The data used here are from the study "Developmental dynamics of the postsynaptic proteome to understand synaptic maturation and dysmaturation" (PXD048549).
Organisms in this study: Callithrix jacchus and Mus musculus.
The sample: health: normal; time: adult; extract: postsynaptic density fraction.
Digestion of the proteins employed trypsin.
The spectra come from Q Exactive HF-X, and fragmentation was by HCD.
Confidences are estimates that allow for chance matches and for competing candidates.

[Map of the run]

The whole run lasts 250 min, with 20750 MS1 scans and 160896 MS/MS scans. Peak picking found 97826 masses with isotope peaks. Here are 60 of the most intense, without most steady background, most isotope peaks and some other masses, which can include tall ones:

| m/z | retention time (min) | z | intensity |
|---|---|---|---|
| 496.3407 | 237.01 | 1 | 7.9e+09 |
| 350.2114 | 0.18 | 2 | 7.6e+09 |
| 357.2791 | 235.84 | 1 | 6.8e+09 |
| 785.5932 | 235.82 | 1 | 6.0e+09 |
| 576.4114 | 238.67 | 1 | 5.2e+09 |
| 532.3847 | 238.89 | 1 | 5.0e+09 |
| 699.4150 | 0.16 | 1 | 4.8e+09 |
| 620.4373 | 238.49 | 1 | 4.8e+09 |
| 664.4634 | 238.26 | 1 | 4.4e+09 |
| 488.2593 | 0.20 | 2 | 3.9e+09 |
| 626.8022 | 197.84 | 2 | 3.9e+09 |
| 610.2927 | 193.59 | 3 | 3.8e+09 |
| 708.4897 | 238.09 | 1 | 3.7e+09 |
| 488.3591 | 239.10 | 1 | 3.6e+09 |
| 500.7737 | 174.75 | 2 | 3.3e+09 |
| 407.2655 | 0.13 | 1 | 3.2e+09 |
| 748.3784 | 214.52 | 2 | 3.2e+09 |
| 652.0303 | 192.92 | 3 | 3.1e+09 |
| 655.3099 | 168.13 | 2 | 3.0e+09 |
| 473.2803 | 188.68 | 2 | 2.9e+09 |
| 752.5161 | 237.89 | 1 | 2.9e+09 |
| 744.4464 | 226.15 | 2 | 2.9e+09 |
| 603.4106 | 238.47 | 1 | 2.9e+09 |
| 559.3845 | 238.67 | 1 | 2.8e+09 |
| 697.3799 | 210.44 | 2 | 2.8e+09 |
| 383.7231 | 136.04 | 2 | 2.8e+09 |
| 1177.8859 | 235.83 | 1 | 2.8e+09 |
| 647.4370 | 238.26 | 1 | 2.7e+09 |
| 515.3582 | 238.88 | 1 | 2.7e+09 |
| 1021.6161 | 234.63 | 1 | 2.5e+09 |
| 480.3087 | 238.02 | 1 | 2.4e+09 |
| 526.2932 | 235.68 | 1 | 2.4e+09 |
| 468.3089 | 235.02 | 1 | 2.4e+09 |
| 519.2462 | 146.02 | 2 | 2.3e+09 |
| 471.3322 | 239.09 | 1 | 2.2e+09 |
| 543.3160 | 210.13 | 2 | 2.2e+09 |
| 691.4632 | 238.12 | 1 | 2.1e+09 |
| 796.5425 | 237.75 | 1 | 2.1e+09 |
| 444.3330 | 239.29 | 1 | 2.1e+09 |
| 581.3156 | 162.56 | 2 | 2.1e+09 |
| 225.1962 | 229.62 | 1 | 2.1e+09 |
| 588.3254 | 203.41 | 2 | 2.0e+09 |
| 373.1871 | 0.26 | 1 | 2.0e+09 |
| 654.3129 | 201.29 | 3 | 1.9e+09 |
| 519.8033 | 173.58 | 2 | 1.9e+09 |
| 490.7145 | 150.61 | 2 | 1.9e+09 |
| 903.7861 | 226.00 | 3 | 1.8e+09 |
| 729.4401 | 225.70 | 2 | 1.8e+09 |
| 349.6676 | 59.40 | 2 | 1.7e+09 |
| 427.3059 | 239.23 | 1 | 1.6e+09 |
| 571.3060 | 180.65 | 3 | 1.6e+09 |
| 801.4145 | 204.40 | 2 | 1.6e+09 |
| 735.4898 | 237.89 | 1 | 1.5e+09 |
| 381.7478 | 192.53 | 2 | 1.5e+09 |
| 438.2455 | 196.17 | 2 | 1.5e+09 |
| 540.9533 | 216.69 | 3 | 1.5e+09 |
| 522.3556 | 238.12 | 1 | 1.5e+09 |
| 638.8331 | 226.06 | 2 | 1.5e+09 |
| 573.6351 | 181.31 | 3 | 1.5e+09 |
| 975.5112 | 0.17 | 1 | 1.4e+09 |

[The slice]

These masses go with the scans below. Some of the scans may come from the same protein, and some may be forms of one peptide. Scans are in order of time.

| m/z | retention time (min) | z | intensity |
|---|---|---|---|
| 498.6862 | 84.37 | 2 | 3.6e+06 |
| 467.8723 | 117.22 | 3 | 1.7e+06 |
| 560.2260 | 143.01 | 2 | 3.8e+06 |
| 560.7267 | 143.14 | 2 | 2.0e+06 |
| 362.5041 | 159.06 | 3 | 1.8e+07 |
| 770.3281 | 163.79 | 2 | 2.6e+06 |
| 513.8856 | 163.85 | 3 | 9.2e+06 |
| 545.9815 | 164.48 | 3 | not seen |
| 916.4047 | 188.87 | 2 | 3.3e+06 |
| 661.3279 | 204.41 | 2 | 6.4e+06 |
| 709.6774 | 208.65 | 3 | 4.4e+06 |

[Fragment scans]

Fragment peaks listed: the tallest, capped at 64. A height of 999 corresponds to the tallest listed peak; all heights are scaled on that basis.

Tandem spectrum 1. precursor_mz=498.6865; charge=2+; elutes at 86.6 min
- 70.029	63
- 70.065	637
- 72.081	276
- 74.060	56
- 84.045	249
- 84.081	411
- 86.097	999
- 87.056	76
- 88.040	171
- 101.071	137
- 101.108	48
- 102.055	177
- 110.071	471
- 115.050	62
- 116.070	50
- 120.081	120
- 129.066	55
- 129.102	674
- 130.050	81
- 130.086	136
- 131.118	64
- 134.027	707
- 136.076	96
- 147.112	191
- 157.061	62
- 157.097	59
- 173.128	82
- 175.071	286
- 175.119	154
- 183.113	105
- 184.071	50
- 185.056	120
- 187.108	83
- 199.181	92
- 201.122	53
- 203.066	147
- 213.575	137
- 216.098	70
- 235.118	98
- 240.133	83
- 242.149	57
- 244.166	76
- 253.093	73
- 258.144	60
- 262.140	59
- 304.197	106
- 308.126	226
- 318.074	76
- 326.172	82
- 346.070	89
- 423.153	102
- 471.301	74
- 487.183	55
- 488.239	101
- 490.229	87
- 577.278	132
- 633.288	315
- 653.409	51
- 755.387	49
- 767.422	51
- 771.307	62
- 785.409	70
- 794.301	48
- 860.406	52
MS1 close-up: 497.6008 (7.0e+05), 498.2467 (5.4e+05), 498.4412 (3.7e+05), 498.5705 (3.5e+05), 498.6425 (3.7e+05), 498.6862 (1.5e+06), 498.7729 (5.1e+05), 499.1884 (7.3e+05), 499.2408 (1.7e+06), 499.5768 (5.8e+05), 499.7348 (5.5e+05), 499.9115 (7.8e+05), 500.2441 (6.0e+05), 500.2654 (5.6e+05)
Possible identities:
* DSC(cm)PLDC(cm)K 99%
Peak assignments: 70.065 -> P immonium, 84.081 -> K-NH3 immonium, 86.097 -> L/I immonium, 88.040 -> a1+, 101.108 -> K immonium, 129.102 -> y1-H2O+, 130.086 -> y1-NH3+, 147.112 -> y1+, 175.071 -> a2+, 185.056 -> b2-H2O+, 203.066 -> b2+, 308.126 -> y2+, 326.172 -> PLD internal, 346.070 -> b3-H2O+, 423.153 -> y3+, 487.183 -> C(cm)PLD internal, 633.288 -> y5+, 794.301 -> y6+

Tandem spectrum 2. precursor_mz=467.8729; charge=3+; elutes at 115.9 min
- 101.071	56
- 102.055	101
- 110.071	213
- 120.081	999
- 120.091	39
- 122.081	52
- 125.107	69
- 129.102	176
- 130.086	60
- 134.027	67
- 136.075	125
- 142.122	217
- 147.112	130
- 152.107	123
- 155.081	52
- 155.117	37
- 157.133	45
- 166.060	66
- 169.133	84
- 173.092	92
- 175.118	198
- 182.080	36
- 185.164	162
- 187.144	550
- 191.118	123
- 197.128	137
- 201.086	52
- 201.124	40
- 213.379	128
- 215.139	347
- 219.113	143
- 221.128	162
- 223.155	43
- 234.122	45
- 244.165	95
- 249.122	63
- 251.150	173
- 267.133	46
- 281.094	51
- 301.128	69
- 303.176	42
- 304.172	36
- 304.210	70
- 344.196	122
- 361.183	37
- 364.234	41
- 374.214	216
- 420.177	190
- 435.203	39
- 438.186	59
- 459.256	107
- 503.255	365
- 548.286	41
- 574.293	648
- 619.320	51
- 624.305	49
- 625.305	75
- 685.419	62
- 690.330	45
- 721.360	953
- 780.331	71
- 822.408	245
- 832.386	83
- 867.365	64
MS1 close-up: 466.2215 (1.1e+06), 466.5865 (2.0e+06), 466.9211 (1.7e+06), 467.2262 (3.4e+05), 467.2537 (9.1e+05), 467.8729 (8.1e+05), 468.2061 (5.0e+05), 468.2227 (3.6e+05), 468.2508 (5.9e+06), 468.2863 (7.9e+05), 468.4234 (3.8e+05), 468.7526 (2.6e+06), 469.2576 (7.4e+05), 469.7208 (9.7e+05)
Possible identities:
* HYHPSC(cm)ALC(cm)VR 90%
Peak assignments: 110.071 -> H immonium, 136.075 -> Y immonium, 175.118 -> y1+, 301.128 -> b2+, 420.177 -> b3-H2O+, 435.203 -> y3+, 438.186 -> b3+, 548.286 -> y4+, 619.320 -> y5+, 780.331 -> y6+, 867.365 -> y7+
Another precursor seems to contribute: LTFAEAQR, charge 2, m/z 468.25; its peaks: 215.139 -> b2+, 303.176 -> y2+, 374.214 -> y3+, 503.255 -> y4+, 574.293 -> y5+, 721.360 -> y6+, 822.408 -> y7+

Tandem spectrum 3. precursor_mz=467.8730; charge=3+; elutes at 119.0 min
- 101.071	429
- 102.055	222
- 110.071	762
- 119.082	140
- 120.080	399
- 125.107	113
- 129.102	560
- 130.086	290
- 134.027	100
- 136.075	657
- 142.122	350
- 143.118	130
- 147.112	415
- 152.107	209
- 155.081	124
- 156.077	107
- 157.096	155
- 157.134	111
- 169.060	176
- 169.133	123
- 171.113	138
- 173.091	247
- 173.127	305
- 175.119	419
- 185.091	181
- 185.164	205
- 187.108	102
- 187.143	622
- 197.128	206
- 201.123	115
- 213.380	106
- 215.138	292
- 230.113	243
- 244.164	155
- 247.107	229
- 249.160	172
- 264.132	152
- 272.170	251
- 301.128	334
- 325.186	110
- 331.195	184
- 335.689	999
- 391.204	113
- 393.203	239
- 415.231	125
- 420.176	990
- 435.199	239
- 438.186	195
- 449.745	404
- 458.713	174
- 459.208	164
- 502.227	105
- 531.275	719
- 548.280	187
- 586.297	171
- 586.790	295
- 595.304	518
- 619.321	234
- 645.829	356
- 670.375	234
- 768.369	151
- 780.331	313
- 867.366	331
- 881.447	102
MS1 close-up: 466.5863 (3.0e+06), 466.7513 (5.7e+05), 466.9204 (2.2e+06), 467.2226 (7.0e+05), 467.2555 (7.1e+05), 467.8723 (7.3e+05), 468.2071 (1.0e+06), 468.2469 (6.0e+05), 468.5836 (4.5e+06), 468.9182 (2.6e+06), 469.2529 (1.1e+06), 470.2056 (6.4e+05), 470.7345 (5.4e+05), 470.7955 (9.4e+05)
Same precursor as scan 2, but 3 min later. The peaks in common include that scan's b2+, b3+, y1+, y3+, y4+, y5+, y6+ and y7+.
Possible identities:
* HYHPSC(cm)ALC(cm)VR 99%
Peak assignments: 110.071 -> H immonium, 136.075 -> Y immonium, 175.119 -> y1+, 301.128 -> b2+, 420.176 -> b3-H2O+, 435.199 -> y3+, 438.186 -> b3+, 548.280 -> y4+, 619.321 -> y5+, 780.331 -> y6+, 867.366 -> y7+

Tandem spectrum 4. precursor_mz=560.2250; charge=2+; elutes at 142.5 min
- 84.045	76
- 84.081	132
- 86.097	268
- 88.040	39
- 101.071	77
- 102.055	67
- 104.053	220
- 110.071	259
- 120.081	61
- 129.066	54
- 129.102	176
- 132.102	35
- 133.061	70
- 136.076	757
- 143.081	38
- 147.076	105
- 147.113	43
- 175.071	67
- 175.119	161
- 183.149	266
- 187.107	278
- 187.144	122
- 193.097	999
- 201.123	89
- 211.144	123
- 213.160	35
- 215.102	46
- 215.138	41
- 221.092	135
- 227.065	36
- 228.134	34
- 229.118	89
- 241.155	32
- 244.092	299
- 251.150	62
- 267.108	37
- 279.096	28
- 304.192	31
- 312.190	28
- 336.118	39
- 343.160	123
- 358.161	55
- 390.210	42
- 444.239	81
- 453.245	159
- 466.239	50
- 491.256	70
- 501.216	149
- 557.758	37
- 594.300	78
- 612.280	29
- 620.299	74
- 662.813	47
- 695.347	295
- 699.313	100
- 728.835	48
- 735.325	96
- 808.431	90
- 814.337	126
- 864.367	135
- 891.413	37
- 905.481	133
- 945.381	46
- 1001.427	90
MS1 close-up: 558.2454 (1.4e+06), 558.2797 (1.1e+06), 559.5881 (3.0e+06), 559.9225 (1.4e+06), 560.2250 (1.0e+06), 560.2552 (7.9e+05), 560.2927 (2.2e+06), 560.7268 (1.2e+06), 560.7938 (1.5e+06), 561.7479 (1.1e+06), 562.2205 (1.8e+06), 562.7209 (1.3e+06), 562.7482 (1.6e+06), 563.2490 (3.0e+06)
Possible identities:
* SSMDSC(cm)LYR 99%
Peak assignments: 86.097 -> L/I immonium, 88.040 -> D immonium, 104.053 -> M immonium, 136.076 -> Y immonium, 147.076 -> a2+, 175.071 -> b2+, 175.119 -> y1+, 612.280 -> y4+, 699.313 -> y5+, 814.337 -> y6+, 945.381 -> y7+
Another precursor seems to contribute: DVPLTQYQR, charge 2, m/z 560.29; its peaks: 215.102 -> b2+, 466.239 -> y3+, 594.300 -> y4+, 695.347 -> y5+, 808.431 -> y6+, 905.481 -> y7+

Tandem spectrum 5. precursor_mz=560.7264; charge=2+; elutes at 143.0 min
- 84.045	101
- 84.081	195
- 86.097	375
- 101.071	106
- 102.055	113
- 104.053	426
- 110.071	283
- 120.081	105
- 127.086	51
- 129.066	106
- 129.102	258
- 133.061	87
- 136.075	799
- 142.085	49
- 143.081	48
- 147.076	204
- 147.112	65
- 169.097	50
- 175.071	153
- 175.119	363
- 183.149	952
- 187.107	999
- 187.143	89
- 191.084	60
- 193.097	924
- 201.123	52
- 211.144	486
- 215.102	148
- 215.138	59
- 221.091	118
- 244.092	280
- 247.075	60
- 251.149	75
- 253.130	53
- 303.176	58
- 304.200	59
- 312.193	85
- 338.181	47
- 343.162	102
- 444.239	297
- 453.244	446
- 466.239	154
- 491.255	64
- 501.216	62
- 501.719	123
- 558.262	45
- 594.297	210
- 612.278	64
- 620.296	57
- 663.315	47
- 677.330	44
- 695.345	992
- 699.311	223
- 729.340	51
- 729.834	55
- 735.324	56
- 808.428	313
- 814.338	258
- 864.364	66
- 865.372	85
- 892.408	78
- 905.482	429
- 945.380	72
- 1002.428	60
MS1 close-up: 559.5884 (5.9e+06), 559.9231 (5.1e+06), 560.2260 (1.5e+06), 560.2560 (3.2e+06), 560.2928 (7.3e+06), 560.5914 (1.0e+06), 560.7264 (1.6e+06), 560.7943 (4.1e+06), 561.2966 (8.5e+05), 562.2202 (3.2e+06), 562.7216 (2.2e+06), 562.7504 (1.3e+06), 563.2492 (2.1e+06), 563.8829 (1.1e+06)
Possible identities:
* SSMDSC(cm)LYR via the M+1 peak 90%
Peak assignments: 86.097 -> L/I immonium, 104.053 -> M immonium, 136.075 -> Y immonium, 147.076 -> a2+, 175.071 -> b2+, 175.119 -> y1+, 338.181 -> y2+, 612.278 -> y4+, 699.311 -> y5+, 814.338 -> y6+, 945.380 -> y7+

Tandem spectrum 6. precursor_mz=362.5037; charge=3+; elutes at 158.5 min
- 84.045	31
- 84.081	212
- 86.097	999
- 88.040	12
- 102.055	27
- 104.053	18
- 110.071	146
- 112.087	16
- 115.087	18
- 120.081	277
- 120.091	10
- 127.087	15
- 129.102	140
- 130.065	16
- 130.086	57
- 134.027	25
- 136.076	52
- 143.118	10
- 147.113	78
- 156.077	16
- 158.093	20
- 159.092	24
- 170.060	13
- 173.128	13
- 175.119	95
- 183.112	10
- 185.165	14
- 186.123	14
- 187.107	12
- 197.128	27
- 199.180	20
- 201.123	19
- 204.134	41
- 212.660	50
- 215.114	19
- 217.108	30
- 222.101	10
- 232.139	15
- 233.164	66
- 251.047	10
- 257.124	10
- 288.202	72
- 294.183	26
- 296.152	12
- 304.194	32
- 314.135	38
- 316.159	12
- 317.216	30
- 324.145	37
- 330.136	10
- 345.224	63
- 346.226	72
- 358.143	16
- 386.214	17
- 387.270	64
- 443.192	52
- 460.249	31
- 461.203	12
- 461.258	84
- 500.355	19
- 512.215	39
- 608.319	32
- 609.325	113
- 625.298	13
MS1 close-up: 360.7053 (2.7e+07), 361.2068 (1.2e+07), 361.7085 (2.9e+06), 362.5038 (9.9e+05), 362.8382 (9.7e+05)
Possible identities:
* HWHLGC(cm)FK 99%
Peak assignments: 84.081 -> K-NH3 immonium, 86.097 -> L/I immonium, 110.071 -> H immonium, 120.081 -> F immonium, 129.102 -> y1-H2O+, 130.086 -> y1-NH3+, 147.113 -> y1+, 159.092 -> W immonium, 222.101 -> b3-H2O++, 294.183 -> y2+, 296.152 -> a2+, 316.159 -> b5++, 324.145 -> b2+, 443.192 -> b3-H2O+, 461.203 -> b3+, 512.215 -> y4+, 625.298 -> y5+

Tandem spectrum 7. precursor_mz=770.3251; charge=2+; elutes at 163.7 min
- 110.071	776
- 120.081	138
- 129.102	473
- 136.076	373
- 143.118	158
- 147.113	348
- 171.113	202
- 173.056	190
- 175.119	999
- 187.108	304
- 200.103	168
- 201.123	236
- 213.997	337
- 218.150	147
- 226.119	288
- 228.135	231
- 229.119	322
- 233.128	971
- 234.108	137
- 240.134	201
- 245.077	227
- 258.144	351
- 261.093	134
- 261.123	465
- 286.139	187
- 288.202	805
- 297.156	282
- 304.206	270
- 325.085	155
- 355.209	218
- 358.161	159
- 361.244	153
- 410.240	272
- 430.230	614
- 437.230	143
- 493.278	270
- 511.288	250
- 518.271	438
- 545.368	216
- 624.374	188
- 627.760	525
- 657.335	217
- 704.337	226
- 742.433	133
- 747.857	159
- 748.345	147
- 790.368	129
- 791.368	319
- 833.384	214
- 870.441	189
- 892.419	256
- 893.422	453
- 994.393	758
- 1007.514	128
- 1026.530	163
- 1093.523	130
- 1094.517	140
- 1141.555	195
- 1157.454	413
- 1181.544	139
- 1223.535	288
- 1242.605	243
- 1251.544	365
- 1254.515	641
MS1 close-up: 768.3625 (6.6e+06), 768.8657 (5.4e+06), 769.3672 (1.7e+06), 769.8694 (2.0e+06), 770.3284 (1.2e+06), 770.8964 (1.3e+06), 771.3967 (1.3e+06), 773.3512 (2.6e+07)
Possible identities:
* DGLPYC(cm)EADYHAK 99%
Peak assignments: 110.071 -> H immonium, 129.102 -> y1-H2O+, 136.076 -> Y immonium, 147.113 -> y1+, 173.056 -> b2+, 201.123 -> y2-NH3+, 218.150 -> y2+, 258.144 -> a3+, 286.139 -> b3+, 355.209 -> y3+, 518.271 -> y4+, 627.760 -> y10++, 704.337 -> y6+, 833.384 -> y7+, 994.393 -> y8+, 1157.454 -> y9+, 1254.515 -> y10+

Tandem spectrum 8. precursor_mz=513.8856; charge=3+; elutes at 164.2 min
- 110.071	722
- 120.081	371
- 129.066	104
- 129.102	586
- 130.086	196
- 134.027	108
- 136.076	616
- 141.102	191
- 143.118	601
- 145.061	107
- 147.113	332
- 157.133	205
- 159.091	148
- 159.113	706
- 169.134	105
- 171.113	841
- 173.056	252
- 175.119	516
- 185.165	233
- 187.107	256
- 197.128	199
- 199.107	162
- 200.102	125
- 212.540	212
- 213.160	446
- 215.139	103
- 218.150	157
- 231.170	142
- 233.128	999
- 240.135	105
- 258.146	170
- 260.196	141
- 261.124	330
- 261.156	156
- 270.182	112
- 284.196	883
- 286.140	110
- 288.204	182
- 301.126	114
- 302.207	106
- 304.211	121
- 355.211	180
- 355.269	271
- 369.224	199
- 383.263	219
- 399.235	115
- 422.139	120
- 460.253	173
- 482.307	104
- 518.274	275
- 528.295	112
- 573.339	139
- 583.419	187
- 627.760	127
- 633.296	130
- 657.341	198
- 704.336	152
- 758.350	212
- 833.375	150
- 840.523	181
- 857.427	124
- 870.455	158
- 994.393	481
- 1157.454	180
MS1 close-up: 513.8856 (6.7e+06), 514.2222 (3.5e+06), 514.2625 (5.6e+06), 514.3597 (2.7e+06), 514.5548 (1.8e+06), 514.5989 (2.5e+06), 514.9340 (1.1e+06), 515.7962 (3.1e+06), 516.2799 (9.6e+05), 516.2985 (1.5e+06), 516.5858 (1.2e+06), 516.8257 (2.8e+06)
The same neutral mass as scan 7, in a different charge state. The peaks in common include scan 7's y2+, y3+, y4+, y6+, y7+, y8+, y9+ and y10++.
Possible identities:
* DGLPYC(cm)EADYHAK 99%
Peak assignments: 110.071 -> H immonium, 129.102 -> y1-H2O+, 130.086 -> y1-NH3+, 136.076 -> Y immonium, 145.061 -> a2+, 147.113 -> y1+, 173.056 -> b2+, 218.150 -> y2+, 258.146 -> a3+, 286.140 -> b3+, 355.211 -> y3+, 422.139 -> PYC(cm) internal, 518.274 -> y4+, 627.760 -> y10++, 633.296 -> y5+, 704.336 -> y6+, 833.375 -> y7+, 994.393 -> y8+, 1157.454 -> y9+

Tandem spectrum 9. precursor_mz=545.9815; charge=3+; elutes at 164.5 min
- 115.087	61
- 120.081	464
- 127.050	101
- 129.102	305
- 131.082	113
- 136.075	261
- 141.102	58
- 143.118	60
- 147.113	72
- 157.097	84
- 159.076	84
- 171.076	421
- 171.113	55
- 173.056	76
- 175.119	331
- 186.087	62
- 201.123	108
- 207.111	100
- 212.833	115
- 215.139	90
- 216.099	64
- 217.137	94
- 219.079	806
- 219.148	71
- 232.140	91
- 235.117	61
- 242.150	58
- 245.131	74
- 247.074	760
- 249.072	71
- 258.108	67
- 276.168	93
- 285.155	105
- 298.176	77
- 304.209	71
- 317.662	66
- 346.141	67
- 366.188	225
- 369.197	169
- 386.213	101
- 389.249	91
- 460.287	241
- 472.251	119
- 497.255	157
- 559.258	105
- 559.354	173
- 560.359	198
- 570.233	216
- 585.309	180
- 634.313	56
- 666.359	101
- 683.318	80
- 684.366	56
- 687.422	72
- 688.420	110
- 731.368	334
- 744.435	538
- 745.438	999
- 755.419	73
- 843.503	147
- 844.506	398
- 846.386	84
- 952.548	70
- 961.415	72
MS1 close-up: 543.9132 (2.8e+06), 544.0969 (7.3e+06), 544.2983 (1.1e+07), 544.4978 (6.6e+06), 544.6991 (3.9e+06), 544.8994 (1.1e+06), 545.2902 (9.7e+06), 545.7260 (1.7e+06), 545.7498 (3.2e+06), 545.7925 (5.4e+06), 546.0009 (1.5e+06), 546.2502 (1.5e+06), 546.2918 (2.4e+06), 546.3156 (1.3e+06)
Possible identities:
* RLLLEQGAAVAQPNR 45%
Peak assignments: 175.119 -> y1+, 386.213 -> y3+, 497.255 -> y4-NH3+, 585.309 -> y5+, 684.366 -> y6+, 755.419 -> y7+, 952.548 -> b9+

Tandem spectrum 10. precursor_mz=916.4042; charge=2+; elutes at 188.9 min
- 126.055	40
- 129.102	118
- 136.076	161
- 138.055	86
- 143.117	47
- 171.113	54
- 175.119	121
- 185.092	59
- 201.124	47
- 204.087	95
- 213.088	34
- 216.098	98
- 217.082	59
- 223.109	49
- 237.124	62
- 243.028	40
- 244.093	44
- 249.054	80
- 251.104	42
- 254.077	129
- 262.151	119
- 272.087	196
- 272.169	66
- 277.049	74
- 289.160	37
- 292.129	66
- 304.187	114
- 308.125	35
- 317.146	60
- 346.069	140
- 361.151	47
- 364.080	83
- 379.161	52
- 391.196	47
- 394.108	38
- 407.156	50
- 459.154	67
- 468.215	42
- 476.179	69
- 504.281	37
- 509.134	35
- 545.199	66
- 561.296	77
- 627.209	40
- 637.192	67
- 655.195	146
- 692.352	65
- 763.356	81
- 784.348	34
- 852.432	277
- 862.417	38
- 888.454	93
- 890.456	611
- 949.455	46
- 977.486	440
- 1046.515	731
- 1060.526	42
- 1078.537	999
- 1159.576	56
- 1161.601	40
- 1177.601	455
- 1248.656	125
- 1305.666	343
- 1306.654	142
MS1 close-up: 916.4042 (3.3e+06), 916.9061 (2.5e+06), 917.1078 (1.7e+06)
Possible identities:
* DC(cm)SYGAVTSPTSTLESR 99%
Peak assignments: 136.076 -> Y immonium, 143.117 -> AV-CO internal, 171.113 -> AV internal, 175.119 -> y1+, 185.092 -> SP internal, 201.124 -> VT internal, 217.082 -> ES internal, 223.109 -> SY-CO internal, 249.054 -> a2+, 251.104 -> SY internal, 262.151 -> y2+, 277.049 -> b2+, 292.129 -> YGA internal, 308.125 -> SYG internal, 346.069 -> b3-H2O+, 364.080 -> b3+, 379.161 -> SYGA internal, 391.196 -> y3+, 504.281 -> y4+, 509.134 -> b4-H2O+, 627.209 -> a6+, 637.192 -> b6-H2O+, 655.195 -> b6+, 692.352 -> y6+, 890.456 -> y8+, 977.486 -> y9+, 1060.526 -> y10-H2O+, 1078.537 -> y10+, 1159.576 -> y11-H2O+, 1177.601 -> y11+, 1248.656 -> y12+, 1305.666 -> y13+

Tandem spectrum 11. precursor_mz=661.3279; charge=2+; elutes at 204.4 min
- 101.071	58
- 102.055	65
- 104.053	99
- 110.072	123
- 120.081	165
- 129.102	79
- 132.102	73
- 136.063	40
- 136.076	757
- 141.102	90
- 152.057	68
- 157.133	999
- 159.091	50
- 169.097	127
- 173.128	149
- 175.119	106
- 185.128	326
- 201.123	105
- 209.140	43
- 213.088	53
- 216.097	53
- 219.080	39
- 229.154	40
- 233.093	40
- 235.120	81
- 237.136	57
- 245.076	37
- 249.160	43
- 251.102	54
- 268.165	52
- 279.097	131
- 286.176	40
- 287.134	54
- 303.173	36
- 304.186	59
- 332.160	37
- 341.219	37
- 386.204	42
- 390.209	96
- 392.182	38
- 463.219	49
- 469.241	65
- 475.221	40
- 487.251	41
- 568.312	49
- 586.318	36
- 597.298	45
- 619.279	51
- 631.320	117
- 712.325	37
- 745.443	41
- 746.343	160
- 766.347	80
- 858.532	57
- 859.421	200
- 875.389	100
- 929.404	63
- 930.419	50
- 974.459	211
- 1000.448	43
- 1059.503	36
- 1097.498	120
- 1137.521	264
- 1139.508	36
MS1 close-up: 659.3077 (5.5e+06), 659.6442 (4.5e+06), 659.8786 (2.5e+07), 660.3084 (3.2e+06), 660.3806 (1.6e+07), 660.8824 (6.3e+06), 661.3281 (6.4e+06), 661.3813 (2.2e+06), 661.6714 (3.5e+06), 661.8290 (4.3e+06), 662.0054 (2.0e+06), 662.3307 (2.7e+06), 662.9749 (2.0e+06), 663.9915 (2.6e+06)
Possible identities:
* AIYDIDRPDMI 99%
Peak assignments: 104.053 -> M immonium, 132.102 -> y1+, 136.076 -> Y immonium, 157.133 -> a2+, 185.128 -> b2+, 213.088 -> PD internal, 251.102 -> YD-CO internal, 279.097 -> YD internal, 392.182 -> IYD internal, 463.219 -> b4+, 475.221 -> y4+, 631.320 -> y5+, 746.343 -> y6+, 859.421 -> y7+, 974.459 -> y8+, 1059.503 -> b9+, 1137.521 -> y9+

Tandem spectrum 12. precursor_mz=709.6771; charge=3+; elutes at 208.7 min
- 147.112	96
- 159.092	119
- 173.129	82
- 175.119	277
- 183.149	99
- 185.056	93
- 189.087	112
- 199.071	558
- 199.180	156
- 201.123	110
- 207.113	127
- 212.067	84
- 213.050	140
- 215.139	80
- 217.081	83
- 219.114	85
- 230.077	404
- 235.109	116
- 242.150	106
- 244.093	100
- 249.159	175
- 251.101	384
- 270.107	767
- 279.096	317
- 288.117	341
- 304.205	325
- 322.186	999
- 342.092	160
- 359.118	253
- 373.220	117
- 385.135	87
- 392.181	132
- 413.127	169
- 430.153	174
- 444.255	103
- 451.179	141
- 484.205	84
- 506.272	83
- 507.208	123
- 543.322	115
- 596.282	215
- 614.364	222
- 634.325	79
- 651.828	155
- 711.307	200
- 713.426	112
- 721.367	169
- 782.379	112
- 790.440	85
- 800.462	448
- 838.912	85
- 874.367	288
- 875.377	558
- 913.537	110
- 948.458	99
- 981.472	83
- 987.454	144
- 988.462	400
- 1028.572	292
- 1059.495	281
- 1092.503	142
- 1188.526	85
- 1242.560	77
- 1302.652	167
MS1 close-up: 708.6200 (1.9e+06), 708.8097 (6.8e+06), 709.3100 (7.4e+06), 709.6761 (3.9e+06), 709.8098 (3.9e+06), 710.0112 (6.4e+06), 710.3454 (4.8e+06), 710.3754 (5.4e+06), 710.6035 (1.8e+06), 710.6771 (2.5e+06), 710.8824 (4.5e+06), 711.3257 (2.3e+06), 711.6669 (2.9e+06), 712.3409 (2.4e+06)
Possible identities:
* DTAYISSSPLGSHQVFDFR 99%
Peak assignments: 175.119 -> y1+, 189.087 -> a2+, 199.071 -> b2-H2O+, 217.081 -> b2+, 219.114 -> y3++, 270.107 -> b3-H2O+, 288.117 -> b3+, 322.186 -> y2+, 451.179 -> b4+, 651.828 -> y11++, 782.379 -> y14++, 838.912 -> y15++, 948.458 -> y7+, 1092.503 -> b11+, 1302.652 -> y11+

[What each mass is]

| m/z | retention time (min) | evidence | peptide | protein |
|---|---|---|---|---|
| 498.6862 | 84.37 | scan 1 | DSC(cm)PLDC(cm)K | Srsf3 |
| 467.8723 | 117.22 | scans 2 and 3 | HYHPSC(cm)ALC(cm)VR | ABLIM2 |
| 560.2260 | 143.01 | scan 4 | SSMDSC(cm)LYR | TANC2 |
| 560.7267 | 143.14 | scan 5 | SSMDSC(cm)LYR via the M+1 peak | TANC2 |
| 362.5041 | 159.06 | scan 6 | HWHLGC(cm)FK | ABLIM2 |
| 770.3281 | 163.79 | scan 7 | DGLPYC(cm)EADYHAK | ABLIM2 |
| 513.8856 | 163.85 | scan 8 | DGLPYC(cm)EADYHAK | ABLIM2 |
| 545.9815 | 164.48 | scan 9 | RLLLEQGAAVAQPNR (only a guess) | TANC2, if the peptide is right |
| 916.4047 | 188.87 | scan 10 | DC(cm)SYGAVTSPTSTLESR | TANC2 |
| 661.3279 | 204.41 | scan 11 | AIYDIDRPDMI | ABLIM2 |
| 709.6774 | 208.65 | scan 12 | DTAYISSSPLGSHQVFDFR | TANC2 |

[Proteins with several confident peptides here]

- Scans 2, 3, 6, 7, 8 and 11: 4 peptides of Actin-binding LIM protein 2 (ABLIM2, U3DGY2). These scans cover residues 172-179, 195-207, 230-240 and 321-331 of its 622 residues.
- Scans 4, 5, 10 and 12: 3 peptides of Tetratricopeptide repeat, ankyrin repeat and coiled-coil containing 2 (TANC2, A0A8I3VYR6). These scans cover residues 235-251, 293-301 and 1540-1558 of its 2079 residues. Scan 9 may belong here too.